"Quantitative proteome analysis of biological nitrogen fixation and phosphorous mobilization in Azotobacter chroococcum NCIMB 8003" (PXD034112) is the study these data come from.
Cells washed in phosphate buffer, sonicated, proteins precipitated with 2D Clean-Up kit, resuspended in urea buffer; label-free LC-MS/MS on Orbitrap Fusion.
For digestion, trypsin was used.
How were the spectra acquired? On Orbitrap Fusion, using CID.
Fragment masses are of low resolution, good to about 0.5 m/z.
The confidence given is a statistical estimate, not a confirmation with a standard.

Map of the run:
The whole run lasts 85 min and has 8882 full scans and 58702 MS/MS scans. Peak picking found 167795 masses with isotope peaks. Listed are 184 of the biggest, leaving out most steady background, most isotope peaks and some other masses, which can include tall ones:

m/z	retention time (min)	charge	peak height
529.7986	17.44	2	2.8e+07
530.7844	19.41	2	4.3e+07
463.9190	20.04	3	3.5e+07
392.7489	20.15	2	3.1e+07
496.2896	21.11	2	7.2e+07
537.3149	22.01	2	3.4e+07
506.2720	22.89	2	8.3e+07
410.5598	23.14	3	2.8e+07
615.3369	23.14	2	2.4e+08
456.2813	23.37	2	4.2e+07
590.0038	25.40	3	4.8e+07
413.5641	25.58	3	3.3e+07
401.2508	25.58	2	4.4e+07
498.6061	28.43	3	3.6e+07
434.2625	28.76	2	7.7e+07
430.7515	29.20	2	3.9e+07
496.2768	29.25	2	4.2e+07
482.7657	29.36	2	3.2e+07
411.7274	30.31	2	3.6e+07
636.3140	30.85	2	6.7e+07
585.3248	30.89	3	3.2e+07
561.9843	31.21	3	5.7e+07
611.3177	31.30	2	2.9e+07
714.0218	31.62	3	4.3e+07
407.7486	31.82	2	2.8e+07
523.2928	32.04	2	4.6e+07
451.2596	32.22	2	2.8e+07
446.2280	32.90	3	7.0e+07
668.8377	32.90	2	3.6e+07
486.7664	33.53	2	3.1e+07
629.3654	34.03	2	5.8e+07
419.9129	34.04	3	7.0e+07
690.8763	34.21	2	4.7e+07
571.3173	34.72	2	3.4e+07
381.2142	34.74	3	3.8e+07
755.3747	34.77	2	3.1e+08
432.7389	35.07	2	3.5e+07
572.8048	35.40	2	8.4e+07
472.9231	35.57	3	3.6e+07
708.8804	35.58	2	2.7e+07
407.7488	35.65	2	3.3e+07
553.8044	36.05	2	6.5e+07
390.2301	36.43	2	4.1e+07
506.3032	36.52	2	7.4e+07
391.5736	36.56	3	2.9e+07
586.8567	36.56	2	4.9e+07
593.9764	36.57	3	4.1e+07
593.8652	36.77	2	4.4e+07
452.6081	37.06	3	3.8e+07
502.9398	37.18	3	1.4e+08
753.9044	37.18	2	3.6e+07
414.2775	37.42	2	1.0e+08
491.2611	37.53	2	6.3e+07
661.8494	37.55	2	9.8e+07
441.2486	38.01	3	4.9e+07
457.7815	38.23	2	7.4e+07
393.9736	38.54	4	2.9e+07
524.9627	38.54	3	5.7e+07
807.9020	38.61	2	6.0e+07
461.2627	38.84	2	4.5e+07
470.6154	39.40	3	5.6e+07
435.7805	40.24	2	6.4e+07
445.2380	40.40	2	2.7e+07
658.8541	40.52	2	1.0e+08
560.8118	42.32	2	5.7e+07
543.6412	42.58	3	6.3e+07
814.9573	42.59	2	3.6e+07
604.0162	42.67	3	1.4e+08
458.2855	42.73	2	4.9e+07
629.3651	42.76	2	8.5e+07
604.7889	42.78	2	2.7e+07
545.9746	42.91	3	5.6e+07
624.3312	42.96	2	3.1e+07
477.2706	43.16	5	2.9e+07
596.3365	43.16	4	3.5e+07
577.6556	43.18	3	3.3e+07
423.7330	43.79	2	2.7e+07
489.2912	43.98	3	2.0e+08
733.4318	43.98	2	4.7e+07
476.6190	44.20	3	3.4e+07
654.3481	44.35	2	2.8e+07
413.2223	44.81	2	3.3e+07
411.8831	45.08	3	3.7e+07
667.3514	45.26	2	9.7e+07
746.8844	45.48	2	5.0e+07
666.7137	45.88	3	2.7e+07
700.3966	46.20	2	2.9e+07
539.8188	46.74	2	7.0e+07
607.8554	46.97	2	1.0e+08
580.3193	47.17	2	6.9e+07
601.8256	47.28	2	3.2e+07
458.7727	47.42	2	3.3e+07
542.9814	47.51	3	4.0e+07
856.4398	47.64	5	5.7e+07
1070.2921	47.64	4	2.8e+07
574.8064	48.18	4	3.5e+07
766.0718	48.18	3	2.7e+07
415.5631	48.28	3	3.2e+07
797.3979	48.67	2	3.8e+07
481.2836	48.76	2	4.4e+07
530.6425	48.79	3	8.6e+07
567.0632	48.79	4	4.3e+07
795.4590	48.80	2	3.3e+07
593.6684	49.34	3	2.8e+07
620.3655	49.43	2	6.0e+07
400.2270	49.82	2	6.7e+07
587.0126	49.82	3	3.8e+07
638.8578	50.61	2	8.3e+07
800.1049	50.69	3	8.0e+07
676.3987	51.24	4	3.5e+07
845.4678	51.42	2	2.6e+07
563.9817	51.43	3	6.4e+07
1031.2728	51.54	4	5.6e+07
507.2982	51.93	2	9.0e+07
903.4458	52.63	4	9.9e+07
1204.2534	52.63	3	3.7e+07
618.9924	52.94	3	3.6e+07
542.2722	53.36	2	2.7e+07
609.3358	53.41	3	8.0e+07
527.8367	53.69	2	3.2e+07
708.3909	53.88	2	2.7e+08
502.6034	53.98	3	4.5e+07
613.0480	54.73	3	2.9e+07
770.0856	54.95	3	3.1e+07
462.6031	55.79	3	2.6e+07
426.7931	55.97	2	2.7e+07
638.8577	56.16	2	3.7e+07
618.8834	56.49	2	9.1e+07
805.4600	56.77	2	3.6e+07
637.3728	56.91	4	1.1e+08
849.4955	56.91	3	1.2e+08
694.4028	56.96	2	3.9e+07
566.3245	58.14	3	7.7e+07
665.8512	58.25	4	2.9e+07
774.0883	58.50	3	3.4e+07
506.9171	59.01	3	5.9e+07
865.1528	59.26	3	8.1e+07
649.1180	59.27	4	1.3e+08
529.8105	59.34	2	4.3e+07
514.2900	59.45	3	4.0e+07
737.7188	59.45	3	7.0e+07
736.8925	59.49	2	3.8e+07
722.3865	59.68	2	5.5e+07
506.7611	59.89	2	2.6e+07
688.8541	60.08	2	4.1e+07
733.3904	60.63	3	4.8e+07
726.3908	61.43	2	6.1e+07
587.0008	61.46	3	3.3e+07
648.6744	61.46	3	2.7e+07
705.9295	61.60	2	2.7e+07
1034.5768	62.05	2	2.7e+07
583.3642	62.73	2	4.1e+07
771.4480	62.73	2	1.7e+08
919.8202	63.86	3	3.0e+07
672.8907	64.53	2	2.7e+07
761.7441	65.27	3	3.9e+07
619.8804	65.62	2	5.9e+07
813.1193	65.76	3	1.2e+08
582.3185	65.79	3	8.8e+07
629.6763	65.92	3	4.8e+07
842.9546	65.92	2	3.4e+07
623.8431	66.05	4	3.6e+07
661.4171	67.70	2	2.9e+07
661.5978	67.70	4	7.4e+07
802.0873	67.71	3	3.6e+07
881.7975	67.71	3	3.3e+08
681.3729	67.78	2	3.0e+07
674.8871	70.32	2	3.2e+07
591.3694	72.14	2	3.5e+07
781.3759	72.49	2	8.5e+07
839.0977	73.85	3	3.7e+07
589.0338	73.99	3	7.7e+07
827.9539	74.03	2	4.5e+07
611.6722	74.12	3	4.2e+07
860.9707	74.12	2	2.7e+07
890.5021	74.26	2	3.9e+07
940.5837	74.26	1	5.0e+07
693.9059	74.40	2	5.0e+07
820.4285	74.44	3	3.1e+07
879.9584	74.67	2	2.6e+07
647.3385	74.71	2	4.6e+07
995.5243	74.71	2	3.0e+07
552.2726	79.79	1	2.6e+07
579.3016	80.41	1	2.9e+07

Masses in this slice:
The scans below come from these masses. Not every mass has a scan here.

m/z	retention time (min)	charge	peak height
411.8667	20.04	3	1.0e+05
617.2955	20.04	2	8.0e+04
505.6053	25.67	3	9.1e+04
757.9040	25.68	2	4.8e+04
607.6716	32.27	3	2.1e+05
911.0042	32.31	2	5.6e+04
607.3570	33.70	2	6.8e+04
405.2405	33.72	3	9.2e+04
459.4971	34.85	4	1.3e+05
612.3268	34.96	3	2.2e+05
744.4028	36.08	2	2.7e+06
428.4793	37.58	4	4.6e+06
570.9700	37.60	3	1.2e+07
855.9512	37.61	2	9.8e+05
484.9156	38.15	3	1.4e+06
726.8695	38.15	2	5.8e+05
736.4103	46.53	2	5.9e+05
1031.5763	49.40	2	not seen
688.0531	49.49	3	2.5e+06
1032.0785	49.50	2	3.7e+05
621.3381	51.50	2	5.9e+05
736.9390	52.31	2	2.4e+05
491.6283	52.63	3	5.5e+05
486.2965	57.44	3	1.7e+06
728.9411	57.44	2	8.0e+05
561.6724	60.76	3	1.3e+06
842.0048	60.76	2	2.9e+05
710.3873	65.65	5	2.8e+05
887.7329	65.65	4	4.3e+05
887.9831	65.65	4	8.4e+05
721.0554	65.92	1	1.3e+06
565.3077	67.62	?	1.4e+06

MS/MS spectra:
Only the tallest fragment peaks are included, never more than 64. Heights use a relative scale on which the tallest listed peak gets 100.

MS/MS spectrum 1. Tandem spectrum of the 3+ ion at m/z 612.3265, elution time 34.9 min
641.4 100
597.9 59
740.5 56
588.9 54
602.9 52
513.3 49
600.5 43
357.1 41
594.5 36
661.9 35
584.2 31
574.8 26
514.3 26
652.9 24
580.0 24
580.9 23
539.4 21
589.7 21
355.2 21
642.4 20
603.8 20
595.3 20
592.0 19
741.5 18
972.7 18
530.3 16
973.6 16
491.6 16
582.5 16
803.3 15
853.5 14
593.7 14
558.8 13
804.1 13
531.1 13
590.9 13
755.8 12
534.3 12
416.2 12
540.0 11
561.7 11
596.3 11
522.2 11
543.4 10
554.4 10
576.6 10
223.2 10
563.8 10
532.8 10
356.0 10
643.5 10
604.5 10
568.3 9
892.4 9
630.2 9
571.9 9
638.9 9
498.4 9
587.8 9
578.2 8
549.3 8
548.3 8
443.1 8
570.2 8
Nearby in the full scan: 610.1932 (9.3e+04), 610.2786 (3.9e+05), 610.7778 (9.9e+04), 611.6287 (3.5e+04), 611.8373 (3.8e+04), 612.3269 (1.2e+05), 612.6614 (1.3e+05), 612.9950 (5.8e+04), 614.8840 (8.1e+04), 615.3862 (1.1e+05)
Peptide call: EAKDHGEGGTLVGAPLAGR, fairly confident, 90%
Ions assigned: y4 = 416.2, b10 2+ = 491.6, y5 = 513.3, b11 2+ = 548.3, y6 = 584.2, b12-H2O 2+ = 588.9, b12 2+ = 597.9, y7 = 641.4, y7 isotope = 642.4, b14 2+ = 661.9, y8 = 740.5, y8 isotope = 741.5, y9 or y18 2+ = 853.5

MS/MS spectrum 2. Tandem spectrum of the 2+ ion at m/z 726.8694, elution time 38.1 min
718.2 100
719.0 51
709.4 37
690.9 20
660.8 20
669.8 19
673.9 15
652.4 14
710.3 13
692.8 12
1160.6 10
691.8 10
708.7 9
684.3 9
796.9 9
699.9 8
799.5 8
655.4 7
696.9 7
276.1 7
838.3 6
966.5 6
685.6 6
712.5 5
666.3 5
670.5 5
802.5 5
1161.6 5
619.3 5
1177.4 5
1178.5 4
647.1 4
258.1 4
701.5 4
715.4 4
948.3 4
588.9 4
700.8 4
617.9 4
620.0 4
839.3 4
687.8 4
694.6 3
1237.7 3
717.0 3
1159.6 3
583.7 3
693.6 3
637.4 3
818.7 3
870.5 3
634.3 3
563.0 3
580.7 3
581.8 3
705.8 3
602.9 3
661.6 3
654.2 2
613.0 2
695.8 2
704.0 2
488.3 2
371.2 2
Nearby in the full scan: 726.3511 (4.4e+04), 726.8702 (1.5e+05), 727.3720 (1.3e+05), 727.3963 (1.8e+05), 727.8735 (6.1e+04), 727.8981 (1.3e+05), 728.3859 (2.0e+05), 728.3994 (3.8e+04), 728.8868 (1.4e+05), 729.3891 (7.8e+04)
Peptide call: QTGTVKWFNDEK, confident, 99%
Ions assigned: y2-H2O = 258.1, y2 = 276.1, b4-NH3 = 371.2, y4-NH3 = 488.3, y5-H2O = 634.3, y5 = 652.4, precursor-H2O 2+ = 718.2, y6 = 838.3, y6 isotope = 839.3, y7 = 966.5, b10-H2O = 1159.6, b10-NH3 = 1160.6, b10-NH3 isotope = 1161.6, b10 = 1177.4

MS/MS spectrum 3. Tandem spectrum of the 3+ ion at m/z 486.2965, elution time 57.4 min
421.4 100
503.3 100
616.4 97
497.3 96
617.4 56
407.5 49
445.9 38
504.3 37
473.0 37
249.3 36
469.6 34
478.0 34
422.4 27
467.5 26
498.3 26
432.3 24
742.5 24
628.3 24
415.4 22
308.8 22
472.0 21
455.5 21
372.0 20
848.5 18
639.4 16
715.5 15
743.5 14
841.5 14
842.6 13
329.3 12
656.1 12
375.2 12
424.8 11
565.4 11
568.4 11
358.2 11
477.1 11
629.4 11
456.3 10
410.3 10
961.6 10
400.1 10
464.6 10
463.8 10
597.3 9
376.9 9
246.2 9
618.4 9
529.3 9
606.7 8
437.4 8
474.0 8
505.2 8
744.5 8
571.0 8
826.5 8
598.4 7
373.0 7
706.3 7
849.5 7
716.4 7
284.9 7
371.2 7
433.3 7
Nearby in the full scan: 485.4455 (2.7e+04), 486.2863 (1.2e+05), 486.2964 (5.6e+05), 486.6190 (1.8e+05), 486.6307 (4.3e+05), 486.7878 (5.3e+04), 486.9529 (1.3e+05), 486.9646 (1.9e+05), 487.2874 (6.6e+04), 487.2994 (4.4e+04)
Peptide call: KMLVGVNVLADAVK, confident, 99%
Ions assigned: y2 = 246.2, y6 2+ = 308.8, y7 2+ = 358.2, b7 2+ = 372.0, y8 2+ = 415.4, b8 2+ = 421.4, y4 = 432.3, y4 isotope = 433.3, b9 2+ = 478.0, y5 = 503.3, y5 isotope = 504.3, b5 = 529.3, b11 2+ = 571.0, b12-H2O 2+ = 597.3, b12 2+ = 606.7, y6 = 616.4, b6 = 628.3, b6 isotope = 629.4, b13 2+ or y13-H2O 2+ = 656.1, y7 = 715.5, y7 isotope = 716.4, b7 = 742.5, b7 isotope = 743.5, b8 = 841.5

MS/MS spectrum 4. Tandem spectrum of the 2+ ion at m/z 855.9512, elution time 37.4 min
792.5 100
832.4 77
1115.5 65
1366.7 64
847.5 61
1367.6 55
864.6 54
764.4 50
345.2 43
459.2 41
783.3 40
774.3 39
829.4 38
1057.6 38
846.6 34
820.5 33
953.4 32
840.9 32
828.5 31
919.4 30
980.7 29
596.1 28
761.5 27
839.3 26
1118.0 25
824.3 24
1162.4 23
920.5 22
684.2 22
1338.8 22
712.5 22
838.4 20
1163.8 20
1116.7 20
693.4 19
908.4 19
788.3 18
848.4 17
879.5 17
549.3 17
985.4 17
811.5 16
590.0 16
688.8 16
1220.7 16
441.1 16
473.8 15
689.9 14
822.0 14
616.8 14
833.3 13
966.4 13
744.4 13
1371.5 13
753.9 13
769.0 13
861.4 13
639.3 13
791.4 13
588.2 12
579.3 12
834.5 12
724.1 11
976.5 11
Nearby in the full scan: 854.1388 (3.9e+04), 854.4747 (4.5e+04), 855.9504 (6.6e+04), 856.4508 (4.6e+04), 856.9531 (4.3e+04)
Peptide call: TSGGRHPVSPWGFPTK, confident, 99%
Ions assigned: y3 = 345.2, b5-H2O = 441.1, b5 = 459.2, y5 = 549.3, b6-NH3 = 579.3, b6 = 596.1, b7 = 693.4, b8 = 792.5, y7 = 832.4, y7 isotope = 833.3, precursor-H2O 2+ = 846.6, b9-H2O = 861.4, b9 = 879.5, y8 = 919.4, y8 isotope = 920.5, b10 = 976.5, y10 = 1115.5, y10 isotope = 1116.7, b13 = 1366.7, b13 isotope = 1367.6

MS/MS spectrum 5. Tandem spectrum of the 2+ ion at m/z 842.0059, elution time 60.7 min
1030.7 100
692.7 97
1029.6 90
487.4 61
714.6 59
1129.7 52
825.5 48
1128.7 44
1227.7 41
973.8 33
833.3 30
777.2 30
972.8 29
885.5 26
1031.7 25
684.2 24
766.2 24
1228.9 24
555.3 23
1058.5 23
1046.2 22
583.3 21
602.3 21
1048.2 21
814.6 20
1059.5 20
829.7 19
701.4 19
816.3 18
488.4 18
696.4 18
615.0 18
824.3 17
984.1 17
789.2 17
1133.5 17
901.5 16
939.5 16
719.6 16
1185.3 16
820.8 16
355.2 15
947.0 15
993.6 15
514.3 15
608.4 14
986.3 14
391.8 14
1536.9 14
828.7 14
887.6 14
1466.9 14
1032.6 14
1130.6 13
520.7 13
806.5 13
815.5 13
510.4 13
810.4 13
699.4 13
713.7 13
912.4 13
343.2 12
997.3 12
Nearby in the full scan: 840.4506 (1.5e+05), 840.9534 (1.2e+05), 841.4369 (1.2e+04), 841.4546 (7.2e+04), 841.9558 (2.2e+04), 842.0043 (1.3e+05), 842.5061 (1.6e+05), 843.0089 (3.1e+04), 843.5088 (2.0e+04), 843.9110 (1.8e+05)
Peptide call: LADGVVVGSALVDRIAK, confident, 99%
Ions assigned: y4 = 487.4, y4 isotope = 488.4, b6 = 555.3, y5 = 602.3, y14 2+ = 692.7, y6 = 701.4, y7 = 814.6, y7 isotope = 815.5, precursor-H2O 2+ = 833.3, y8 = 885.5, y10 = 1029.6, y11 = 1128.7, y12 = 1227.7, b16 = 1536.9

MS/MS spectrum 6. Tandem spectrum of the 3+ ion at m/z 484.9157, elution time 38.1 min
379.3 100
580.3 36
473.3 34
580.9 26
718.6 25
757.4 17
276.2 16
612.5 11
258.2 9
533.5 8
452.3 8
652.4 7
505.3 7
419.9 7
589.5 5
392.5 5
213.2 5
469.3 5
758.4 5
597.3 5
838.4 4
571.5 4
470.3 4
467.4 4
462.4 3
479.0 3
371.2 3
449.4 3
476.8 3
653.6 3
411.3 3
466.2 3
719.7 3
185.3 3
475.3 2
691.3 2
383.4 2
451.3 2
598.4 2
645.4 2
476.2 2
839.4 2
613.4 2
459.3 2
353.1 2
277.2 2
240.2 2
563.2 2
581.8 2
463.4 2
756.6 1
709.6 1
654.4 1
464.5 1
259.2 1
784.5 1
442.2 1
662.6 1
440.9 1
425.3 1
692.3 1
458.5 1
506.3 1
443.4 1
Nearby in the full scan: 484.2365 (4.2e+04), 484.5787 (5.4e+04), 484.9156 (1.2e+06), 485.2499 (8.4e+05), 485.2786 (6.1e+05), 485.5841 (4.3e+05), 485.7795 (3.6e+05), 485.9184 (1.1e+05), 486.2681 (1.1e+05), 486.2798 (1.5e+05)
Same neutral mass as scan 2, in a different charge state and at about the same time. Recurring here: that scan's y2, y5 and y6.
Peptide call: QTGTVKWFNDEK, confident, 99%
Ions assigned: b2-NH3 = 213.2, y2-H2O = 258.2, y2 = 276.2, b4-NH3 = 371.2, y6 2+ = 419.9, b5-H2O = 469.3, y4 = 505.3, y4 isotope = 506.3, y8 2+ = 533.5, b10-H2O 2+ = 580.3, b10 2+ = 589.5, b6-H2O = 597.3, b6-H2O isotope = 598.4, y10 2+ = 612.5, y5 = 652.4, y5 isotope = 653.6, y6 = 838.4, y6 isotope = 839.4

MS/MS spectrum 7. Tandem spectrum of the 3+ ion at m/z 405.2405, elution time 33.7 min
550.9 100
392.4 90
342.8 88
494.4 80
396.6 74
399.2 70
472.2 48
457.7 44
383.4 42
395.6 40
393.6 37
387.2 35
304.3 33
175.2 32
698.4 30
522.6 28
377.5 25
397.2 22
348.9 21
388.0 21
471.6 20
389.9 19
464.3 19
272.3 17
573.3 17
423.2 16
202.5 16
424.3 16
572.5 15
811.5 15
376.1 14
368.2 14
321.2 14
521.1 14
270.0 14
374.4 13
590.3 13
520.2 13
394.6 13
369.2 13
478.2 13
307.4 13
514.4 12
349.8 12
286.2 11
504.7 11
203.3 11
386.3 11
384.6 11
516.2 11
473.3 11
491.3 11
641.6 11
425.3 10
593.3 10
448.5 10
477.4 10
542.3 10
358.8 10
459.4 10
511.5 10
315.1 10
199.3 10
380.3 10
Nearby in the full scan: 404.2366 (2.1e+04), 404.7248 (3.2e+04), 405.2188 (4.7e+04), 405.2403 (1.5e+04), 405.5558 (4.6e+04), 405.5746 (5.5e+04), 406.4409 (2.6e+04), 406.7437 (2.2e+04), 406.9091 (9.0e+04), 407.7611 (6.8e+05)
Peptide call: LLREEGIVER, confident, 98%
Ions assigned: y1 = 175.2, a2 = 199.3, y2-H2O = 286.2, y2 = 304.3, b5 2+ = 321.2, b3 = 383.4, precursor-H2O 3+ = 399.2, y8 2+ = 494.4, y4 = 516.2, y9 2+ = 550.9, y5 = 573.3, b6 = 698.4, b7 = 811.5

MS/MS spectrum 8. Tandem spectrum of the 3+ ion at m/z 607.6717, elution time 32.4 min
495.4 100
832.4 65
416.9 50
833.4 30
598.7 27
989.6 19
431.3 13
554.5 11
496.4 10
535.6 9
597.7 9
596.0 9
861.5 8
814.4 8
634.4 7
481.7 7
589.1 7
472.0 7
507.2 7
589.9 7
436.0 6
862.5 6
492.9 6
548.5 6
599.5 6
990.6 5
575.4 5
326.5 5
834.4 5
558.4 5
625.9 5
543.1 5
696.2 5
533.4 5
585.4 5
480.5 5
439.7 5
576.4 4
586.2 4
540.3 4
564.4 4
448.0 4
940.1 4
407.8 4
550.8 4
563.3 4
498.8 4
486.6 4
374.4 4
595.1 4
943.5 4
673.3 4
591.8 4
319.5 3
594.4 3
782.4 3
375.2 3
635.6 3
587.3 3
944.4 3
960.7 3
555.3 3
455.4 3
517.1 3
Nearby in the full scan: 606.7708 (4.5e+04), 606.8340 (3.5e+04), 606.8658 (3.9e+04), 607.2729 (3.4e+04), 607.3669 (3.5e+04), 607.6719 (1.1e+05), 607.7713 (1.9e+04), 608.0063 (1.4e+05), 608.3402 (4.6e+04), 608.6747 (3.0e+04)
Peptide call: KPTQVPPLQPTTEQEK, confident, 98%
Ions assigned: y7 2+ = 416.9, b8 2+ = 431.3, b4 = 455.4, b9 2+ = 495.4, y4 = 533.4, b5 = 554.5, b5 isotope = 555.3, y7 = 832.4, y7 isotope = 833.4, b8 = 861.5, b9 = 989.6, b9 isotope = 990.6

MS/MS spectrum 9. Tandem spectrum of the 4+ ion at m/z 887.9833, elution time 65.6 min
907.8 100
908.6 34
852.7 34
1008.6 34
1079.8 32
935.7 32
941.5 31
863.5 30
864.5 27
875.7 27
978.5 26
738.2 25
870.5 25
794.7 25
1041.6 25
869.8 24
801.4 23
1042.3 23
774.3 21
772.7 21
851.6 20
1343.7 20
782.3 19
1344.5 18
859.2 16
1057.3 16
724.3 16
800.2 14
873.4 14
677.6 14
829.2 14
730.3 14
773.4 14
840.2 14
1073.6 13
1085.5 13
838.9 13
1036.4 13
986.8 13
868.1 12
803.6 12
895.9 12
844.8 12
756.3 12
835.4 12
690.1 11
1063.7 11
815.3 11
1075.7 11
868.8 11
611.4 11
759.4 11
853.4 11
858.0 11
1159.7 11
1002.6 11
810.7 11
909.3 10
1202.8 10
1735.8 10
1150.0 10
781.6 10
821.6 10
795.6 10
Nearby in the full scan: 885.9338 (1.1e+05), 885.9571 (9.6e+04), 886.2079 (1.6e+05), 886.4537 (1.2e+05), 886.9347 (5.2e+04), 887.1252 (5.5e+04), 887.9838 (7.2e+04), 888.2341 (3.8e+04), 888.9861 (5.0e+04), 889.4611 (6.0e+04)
Peptide call: AAGLLTAQHPGQSFGAN(+0.98)IPKEITPEFVREEIAR, leaning, 70%; AAGLLTAQHPGQSFGANIPKEITPEFVREEIAR picked at isotope +1, doubtful, 15%
Ions assigned (first sequence): y19 3+ = 724.3, y6-NH3 = 756.3, y6 = 773.4, b24 3+ = 801.4, b9 = 863.5, b18 2+ = 868.8, y15 2+ or b19-H2O 2+ = 907.8, y27 3+ = 1008.6, y18 2+ = 1057.3, y29 3+ = 1079.8, y19 2+ = 1085.5, y21 2+ = 1202.8, y24 2+ = 1343.7, b18 = 1735.8

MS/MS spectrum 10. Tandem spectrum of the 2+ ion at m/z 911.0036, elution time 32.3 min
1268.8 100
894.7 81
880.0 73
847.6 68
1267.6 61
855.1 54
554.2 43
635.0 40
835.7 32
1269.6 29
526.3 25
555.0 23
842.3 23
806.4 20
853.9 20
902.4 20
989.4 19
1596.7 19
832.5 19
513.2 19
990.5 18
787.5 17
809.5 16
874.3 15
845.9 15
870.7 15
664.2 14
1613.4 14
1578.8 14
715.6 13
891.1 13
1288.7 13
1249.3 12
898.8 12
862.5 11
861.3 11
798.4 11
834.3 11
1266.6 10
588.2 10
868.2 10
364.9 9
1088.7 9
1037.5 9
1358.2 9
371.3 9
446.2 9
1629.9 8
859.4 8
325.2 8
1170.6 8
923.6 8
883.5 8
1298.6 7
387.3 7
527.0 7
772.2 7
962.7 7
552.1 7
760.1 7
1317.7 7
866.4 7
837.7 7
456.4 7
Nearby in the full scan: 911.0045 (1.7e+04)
The same neutral mass as scan 8, at another charge and at about the same time. Recurring here: that scan's b5, b8, b9 and y7.
Peptide call: KPTQVPPLQPTTEQEK, fairly confident, 90%
Ions assigned: y3-NH3 = 387.3, a5 = 526.3, b5 = 554.2, y14 2+ = 798.4, y7 = 832.5, b8 = 861.3, b9 = 989.4, y10 = 1170.6, y11 = 1267.6, b12 = 1288.7, y14-NH3 = 1578.8

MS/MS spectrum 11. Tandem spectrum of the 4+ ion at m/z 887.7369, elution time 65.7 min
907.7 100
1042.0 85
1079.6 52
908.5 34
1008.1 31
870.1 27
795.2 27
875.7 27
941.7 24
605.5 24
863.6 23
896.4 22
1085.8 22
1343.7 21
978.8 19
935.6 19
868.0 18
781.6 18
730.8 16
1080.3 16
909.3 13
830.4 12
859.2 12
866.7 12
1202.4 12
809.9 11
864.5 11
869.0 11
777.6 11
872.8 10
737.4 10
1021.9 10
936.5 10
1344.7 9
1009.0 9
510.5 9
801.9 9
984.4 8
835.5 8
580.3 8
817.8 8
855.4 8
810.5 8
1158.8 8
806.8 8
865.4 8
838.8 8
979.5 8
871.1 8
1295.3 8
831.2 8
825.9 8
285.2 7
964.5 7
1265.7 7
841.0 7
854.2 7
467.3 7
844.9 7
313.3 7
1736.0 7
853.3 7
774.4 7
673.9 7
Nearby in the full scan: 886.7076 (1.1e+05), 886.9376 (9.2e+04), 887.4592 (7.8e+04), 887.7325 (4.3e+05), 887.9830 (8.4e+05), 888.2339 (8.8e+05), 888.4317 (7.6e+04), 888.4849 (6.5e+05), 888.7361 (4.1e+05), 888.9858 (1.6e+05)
Peptide call: AAGLLTAQHPGQSFGANIPKEITPEFVREEIAR, confident, 99%
Ions assigned: a4 = 285.2, b4 = 313.3, y8 2+ = 510.5, b7-H2O = 580.3, y11 2+ = 673.9, y21 3+ = 801.9, a9 = 835.5, y14 2+ or b18-H2O 2+ = 859.2, b9 or y23 3+ = 863.6, b18 2+ = 868.0, y15 2+ or b19-H2O 2+ = 907.7, y25 3+ = 941.7, y16 2+ = 964.5, y26 3+ = 984.4, y27 3+ = 1008.1, y28 3+ = 1042.0, y29 3+ = 1079.6, y20 2+ = 1158.8, y21 2+ = 1202.4

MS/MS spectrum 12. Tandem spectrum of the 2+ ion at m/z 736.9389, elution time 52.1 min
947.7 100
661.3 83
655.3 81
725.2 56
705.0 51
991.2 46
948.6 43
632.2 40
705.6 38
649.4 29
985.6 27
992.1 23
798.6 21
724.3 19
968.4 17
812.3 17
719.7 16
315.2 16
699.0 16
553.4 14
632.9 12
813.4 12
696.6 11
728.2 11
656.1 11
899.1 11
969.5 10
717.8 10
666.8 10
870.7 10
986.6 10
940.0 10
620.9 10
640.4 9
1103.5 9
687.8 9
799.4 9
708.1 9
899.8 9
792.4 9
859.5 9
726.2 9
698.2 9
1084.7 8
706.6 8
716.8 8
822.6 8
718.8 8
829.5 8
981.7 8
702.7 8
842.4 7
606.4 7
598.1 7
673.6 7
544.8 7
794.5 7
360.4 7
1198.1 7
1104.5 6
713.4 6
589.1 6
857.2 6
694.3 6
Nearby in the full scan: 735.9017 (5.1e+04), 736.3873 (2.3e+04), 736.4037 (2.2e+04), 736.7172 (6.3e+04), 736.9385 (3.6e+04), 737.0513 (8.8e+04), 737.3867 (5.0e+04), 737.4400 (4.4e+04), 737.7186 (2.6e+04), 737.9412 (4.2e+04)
Peptide call: KM(+15.99)LVGVNVLADAVK, leaning, 70%; TARRLMAQGVTLR, doubtful, 5%
Ions assigned (first sequence): precursor-H2O 2+ = 728.2, y10 = 985.6, y10 isotope = 986.6, y11 = 1084.7

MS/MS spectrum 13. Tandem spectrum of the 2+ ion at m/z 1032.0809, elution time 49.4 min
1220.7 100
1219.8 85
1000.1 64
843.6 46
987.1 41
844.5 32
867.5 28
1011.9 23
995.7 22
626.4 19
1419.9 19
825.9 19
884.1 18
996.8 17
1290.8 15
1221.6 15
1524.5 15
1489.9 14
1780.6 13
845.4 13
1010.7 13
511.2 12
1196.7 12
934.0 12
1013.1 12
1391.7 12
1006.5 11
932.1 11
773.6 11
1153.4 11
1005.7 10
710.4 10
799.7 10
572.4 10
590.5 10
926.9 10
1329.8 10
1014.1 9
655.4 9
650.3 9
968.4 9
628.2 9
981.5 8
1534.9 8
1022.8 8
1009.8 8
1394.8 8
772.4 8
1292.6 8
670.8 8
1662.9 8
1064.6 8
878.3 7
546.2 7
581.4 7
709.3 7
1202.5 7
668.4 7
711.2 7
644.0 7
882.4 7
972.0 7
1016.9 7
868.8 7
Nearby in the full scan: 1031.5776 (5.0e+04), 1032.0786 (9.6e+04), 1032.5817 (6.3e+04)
Peptide call: TVINTDKAPAAIGTYSQAIK picked at isotope +1, leaning, 80%
Ions assigned: b6-H2O = 626.4, b7 = 772.4, b8 = 843.6, b8 isotope = 844.5, y8 = 867.5, y19-H2O 2+ = 972.0, precursor-H2O 2+ = 1022.8, b11-H2O = 1064.6, y12 = 1219.8, y13 = 1290.8

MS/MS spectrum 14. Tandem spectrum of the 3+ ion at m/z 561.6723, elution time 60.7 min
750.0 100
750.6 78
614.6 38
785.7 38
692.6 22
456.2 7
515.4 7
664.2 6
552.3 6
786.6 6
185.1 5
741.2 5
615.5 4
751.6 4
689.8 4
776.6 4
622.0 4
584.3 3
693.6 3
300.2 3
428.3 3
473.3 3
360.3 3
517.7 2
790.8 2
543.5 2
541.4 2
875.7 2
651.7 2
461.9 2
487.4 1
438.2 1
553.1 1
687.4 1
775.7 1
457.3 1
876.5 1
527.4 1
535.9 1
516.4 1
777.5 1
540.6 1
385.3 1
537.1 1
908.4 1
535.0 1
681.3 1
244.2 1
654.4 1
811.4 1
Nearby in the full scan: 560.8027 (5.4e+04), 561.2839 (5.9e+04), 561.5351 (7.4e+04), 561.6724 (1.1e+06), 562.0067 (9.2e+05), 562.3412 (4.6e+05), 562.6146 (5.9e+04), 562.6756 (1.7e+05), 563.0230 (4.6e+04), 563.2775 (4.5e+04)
Peptide call: LADGVVVGSALVDRIAK, fairly confident, 90%
Ions assigned: b2 = 185.1, b3 = 300.2, a5 = 428.3, b5 = 456.2, b5 isotope = 457.3, y10 2+ = 515.4, y12 2+ = 614.6, y13 2+ = 664.2, y14 2+ = 692.6, y15 2+ = 750.0, y16-H2O 2+ = 776.6, y16 2+ = 785.7

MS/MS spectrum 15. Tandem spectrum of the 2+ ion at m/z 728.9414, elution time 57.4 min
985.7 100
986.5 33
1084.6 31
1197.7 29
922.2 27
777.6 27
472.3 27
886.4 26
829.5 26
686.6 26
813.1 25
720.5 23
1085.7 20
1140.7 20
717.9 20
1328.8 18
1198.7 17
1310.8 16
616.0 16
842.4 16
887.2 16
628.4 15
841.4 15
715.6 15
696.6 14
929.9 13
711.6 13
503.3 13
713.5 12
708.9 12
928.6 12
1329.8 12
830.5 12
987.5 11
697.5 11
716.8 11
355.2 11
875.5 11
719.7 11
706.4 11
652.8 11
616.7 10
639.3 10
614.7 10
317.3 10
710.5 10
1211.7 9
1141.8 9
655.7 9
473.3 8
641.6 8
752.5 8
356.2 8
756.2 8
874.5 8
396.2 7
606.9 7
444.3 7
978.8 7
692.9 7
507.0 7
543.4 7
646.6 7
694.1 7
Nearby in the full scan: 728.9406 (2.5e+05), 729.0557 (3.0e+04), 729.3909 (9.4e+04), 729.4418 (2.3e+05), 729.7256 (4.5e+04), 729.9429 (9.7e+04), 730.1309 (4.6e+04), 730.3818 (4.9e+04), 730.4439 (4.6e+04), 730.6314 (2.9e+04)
Same neutral mass as scan 3, in a different charge state and at about the same time. Recurring here: that scan's b6, b8 and y5.
Peptide call: KMLVGVNVLADAVK, confident, 99%
Ions assigned: y3 = 317.3, b3-H2O = 355.2, a4 = 444.3, b4 = 472.3, b4 isotope = 473.3, y5 = 503.3, b6 = 628.4, y8 = 829.5, y8 isotope = 830.5, b8 = 841.4, y9 = 928.6, y10 = 985.7, y10 isotope = 986.5, y11 = 1084.6, y11 isotope = 1085.7, b11 = 1140.7, b11 isotope = 1141.8, y12 = 1197.7, y12 isotope = 1198.7, b12 = 1211.7, b13 = 1310.8, y13 = 1328.8, y13 isotope = 1329.8

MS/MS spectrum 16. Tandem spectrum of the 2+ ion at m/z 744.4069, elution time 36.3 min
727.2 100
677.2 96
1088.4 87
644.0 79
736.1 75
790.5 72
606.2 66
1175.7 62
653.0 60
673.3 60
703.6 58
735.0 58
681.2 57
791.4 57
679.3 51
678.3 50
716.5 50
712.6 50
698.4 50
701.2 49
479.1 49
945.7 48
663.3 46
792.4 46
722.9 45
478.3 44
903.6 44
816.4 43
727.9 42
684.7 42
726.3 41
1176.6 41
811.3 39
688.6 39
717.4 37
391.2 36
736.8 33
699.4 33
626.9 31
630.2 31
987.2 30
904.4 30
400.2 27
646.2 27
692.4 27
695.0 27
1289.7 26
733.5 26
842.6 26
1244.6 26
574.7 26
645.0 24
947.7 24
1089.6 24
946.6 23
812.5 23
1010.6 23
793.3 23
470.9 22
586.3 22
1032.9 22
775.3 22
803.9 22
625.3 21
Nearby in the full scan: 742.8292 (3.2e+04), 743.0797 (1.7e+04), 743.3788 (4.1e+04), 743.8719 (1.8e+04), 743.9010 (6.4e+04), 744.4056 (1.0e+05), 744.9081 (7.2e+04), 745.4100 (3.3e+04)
Peptide call: IAQSGQIIAQSM(+15.99)PK, confident, 99%
Ions assigned: y3 = 391.2, b4 = 400.2, y4 = 478.3, y5 = 606.2, y6 = 677.2, y6 isotope = 678.3, b7 = 698.4, y7 = 790.5, b8 = 811.3, b8 isotope = 812.5, y8 = 903.6, y8 isotope = 904.4, b10 = 1010.6, y10 = 1088.4, y10 isotope = 1089.6, y11 = 1175.7, y11 isotope = 1176.6, b12 = 1244.6

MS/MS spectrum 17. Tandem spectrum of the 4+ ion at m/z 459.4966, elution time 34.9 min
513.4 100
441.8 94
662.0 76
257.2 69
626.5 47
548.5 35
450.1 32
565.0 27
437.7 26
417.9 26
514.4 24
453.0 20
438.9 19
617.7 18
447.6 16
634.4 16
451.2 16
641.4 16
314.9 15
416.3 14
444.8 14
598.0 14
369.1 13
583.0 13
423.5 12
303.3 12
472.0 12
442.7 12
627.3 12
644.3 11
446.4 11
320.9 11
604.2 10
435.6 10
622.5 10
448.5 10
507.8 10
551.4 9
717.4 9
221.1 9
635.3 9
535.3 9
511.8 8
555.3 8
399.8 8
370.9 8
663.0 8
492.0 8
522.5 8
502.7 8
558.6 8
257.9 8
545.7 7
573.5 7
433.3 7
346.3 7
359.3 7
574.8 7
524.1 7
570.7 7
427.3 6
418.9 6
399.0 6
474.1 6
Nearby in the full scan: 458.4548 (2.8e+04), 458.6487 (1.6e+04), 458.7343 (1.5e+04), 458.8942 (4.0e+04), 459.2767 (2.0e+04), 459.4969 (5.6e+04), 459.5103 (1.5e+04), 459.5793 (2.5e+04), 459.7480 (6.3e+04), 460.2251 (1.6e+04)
Same neutral mass as scan 1, at another charge and at about the same time. Recurring here: scan 1's b10 2+, b11 2+, b12 2+, b14 2+, y4, y5 and y7.
Peptide call: EAKDHGEGGTLVGAPLAGR, confident, 99%
Ions assigned: y5 2+ = 257.2, y3 = 303.3, y4 = 416.3, b10 2+ = 492.0, y5 = 513.4, y5 isotope = 514.4, b11 2+ = 548.5, b12 2+ = 598.0, b13 2+ = 626.5, y7 = 641.4, b14 2+ = 662.0

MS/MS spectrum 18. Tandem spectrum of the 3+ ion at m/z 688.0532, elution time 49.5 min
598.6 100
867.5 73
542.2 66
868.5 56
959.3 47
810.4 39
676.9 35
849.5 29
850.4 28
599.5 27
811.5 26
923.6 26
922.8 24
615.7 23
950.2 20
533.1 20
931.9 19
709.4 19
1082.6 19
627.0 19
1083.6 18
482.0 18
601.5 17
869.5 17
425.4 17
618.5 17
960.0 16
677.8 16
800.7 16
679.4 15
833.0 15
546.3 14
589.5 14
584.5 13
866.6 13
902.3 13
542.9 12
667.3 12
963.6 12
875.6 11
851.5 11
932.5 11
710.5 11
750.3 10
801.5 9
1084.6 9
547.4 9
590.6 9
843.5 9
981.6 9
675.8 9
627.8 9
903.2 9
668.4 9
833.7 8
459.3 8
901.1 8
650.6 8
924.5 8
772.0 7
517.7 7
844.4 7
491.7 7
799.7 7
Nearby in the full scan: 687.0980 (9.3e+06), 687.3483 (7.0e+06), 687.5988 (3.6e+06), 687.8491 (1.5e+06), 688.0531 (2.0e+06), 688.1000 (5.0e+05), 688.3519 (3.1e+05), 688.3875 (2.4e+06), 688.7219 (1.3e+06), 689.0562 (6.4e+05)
Peptide call: TVINTDKAPAAIGTYSQAIK, confident, 99%
Ions assigned: y4 = 459.3, b11 2+ = 542.2, y5 = 546.3, b12 2+ = 598.6, b13 2+ = 627.0, y6 = 709.4, y6 isotope = 710.5, y7 = 810.4, y7 isotope = 811.5, b8 = 843.5, y8-H2O = 849.5, y8 = 867.5, b18 2+ = 902.3, y9-NH3 = 963.6, b11 = 1082.6

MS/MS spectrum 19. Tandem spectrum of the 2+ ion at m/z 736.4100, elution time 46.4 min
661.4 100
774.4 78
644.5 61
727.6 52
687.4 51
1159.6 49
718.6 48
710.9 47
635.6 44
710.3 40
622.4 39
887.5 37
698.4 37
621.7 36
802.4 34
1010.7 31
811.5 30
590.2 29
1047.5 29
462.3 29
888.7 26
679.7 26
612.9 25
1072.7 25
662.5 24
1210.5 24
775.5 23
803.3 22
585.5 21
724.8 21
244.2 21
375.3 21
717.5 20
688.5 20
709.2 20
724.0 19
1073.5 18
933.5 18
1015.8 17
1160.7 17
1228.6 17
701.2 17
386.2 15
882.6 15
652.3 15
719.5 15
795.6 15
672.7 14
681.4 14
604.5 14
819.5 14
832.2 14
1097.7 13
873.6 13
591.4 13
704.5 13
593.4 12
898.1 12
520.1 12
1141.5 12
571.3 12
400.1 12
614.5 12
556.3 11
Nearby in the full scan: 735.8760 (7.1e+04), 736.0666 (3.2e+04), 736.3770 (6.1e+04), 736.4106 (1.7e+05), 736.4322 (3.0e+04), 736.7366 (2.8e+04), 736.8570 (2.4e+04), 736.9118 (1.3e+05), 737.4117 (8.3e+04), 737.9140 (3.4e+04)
Compared with scan 16, the neutral mass is about 15.99 Da lighter. Shared peaks include scan 16's b7, b8 and b10. Shifted by that mass: scan 16's b12 to 1228.6, y3 to 375.3, y4 to 462.3, y5 to 590.2, y6 to 661.4.
Peptide call: IAQSGQIIAQSMPK, confident, 99%
Ions assigned: y2 = 244.2, y3 = 375.3, y4 = 462.3, b6 = 585.5, y5 = 590.2, y5 isotope = 591.4, y12 2+ = 644.5, y6 = 661.4, y6 isotope = 662.5, b7-NH3 = 681.4, b7 = 698.4, precursor-H2O 2+ = 727.6, y7 = 774.4, y7 isotope = 775.5, b8 = 811.5, b9 = 882.6, y8 = 887.5, y8 isotope = 888.7, b10 = 1010.7, y10 = 1072.7, y10 isotope = 1073.5, b11 = 1097.7, y11 = 1159.6, y11 isotope = 1160.7, b12 = 1228.6

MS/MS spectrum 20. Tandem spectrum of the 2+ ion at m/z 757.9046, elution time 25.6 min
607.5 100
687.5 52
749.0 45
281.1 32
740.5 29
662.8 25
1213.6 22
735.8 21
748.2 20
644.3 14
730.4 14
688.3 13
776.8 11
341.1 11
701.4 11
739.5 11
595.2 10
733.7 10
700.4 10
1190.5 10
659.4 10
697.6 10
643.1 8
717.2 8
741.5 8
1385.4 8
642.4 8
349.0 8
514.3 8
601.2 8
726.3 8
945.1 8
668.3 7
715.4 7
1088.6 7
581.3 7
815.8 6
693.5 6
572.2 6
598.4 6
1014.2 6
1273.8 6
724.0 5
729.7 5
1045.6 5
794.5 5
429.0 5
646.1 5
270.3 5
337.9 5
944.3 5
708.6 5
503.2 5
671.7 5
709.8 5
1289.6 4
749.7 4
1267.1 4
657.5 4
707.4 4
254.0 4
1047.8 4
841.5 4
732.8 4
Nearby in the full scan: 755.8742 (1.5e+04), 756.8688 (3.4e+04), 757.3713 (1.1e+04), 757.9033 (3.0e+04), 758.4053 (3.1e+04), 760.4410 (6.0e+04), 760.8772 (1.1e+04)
Peptide call: TAEPATEKPQLSSR, fairly confident, 95%
Ions assigned: y11 2+ = 607.5, y6 = 687.5, y6 isotope = 688.3, b7 = 700.4, y13 2+ = 707.4, precursor-H2O 2+ = 749.0, y9 = 1045.6, y11 = 1213.6

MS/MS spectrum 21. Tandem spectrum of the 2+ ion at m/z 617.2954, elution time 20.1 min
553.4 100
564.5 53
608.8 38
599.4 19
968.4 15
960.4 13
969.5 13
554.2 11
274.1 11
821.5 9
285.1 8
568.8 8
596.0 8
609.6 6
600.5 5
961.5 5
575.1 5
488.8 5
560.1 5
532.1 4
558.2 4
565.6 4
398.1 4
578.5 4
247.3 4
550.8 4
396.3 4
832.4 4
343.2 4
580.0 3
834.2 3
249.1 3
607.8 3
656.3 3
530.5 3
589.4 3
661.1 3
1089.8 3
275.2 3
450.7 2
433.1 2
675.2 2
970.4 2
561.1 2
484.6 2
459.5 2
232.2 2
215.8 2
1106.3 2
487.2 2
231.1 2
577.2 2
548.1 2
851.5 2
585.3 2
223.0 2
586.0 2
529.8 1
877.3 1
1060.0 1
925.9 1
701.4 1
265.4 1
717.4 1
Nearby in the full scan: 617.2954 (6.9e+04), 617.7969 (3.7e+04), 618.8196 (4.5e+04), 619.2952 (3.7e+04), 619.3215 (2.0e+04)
Peptide call: KHFC(+57.02)EEEVR, fairly confident, 95%
Ions assigned: b2-NH3 = 249.1, y2 = 274.1, b3-NH3 = 396.3, y4 = 532.1, y8 2+ = 553.4, y5 = 661.1, y6 = 821.5, b7 = 960.4, b7 isotope = 961.5, y7 = 968.4

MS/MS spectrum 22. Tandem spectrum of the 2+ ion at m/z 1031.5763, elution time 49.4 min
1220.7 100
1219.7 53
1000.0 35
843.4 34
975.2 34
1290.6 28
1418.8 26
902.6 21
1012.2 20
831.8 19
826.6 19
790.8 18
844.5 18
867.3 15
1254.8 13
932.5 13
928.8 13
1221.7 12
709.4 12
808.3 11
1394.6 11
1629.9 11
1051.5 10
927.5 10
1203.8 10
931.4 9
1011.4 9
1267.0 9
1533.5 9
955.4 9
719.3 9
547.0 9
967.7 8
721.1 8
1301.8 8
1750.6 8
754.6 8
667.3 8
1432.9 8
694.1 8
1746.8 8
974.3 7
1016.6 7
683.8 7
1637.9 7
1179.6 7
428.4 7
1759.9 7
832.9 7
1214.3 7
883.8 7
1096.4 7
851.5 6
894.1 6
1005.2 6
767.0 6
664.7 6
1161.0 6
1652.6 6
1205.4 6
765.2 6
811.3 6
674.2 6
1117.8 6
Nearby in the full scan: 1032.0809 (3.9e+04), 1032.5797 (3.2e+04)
Same neutral mass as scan 18, in a different charge state and at about the same time. The peaks in common include scan 18's b8, y6 and y8.
Peptide call: TVINTDKAPAAIGTYSQAIK, fairly confident, 90%
Ions assigned: b4 = 428.4, y6 = 709.4, b8 = 843.4, b8 isotope = 844.5, y8 = 867.3, y18 2+ = 931.4, y10 = 1051.5, y12 = 1219.7, y13 = 1290.6, y14 = 1418.8

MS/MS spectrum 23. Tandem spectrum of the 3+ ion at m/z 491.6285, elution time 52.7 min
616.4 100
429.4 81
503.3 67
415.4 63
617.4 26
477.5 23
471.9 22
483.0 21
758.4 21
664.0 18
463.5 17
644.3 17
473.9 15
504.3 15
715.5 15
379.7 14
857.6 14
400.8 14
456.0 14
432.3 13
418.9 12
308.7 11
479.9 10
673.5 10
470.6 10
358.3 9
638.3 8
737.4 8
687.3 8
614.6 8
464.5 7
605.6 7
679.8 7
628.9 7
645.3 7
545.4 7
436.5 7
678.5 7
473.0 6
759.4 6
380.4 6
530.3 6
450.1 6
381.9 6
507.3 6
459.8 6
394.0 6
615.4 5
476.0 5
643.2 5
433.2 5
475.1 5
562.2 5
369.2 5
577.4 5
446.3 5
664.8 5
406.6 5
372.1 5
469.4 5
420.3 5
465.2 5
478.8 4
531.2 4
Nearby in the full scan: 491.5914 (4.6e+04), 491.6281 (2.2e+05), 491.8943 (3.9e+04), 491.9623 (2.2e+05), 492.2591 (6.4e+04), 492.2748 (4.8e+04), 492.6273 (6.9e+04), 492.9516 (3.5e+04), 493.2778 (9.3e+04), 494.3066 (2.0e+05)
Compared with scan 15, the neutral mass is about 16.00 Da heavier. Recurring here: that scan's y5. Moved by the same mass: that scan's b6 to 644.3, b8 to 857.6.
Peptide call: KM(+15.99)LVGVNVLADAVK, confident, 99%
Ions assigned: y7 2+ = 358.3, b7 2+ = 379.7, y8 2+ = 415.4, b8 2+ = 429.4, y4 = 432.3, y9-H2O 2+ = 456.0, y5 = 503.3, y5 isotope = 504.3, b5 = 545.4, y6 = 616.4, y6 isotope = 617.4, b6 = 644.3, b6 isotope = 645.3, b13 2+ or y13-H2O 2+ = 664.0, y7 = 715.5, b7 = 758.4, b7 isotope = 759.4, b8 = 857.6

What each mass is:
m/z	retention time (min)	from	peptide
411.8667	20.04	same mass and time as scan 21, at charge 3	KHFC(+57.02)EEEVR
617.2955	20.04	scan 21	KHFC(+57.02)EEEVR
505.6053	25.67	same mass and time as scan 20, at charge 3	TAEPATEKPQLSSR
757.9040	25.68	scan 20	TAEPATEKPQLSSR
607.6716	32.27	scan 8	KPTQVPPLQPTTEQEK
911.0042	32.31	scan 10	KPTQVPPLQPTTEQEK
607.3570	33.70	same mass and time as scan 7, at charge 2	LLREEGIVER
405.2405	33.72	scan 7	LLREEGIVER
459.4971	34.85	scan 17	EAKDHGEGGTLVGAPLAGR
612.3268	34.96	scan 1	EAKDHGEGGTLVGAPLAGR
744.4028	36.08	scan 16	IAQSGQIIAQSM(+15.99)PK
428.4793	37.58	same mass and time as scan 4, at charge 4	TSGGRHPVSPWGFPTK
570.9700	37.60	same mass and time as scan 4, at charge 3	TSGGRHPVSPWGFPTK
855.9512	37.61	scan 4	TSGGRHPVSPWGFPTK
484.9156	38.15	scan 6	QTGTVKWFNDEK
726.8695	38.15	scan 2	QTGTVKWFNDEK
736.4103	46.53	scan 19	IAQSGQIIAQSMPK
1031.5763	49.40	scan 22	TVINTDKAPAAIGTYSQAIK
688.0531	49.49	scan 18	TVINTDKAPAAIGTYSQAIK
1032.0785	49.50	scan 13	TVINTDKAPAAIGTYSQAIK picked at isotope +1 (uncertain)
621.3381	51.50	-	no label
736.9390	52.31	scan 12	KM(+15.99)LVGVNVLADAVK (uncertain)
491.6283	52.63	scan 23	KM(+15.99)LVGVNVLADAVK
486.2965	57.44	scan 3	KMLVGVNVLADAVK
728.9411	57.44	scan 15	KMLVGVNVLADAVK
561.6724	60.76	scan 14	LADGVVVGSALVDRIAK
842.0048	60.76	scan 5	LADGVVVGSALVDRIAK
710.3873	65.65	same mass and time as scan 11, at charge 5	AAGLLTAQHPGQSFGANIPKEITPEFVREEIAR
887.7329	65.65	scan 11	AAGLLTAQHPGQSFGANIPKEITPEFVREEIAR
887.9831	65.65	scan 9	AAGLLTAQHPGQSFGAN(+0.98)IPKEITPEFVREEIAR (uncertain)
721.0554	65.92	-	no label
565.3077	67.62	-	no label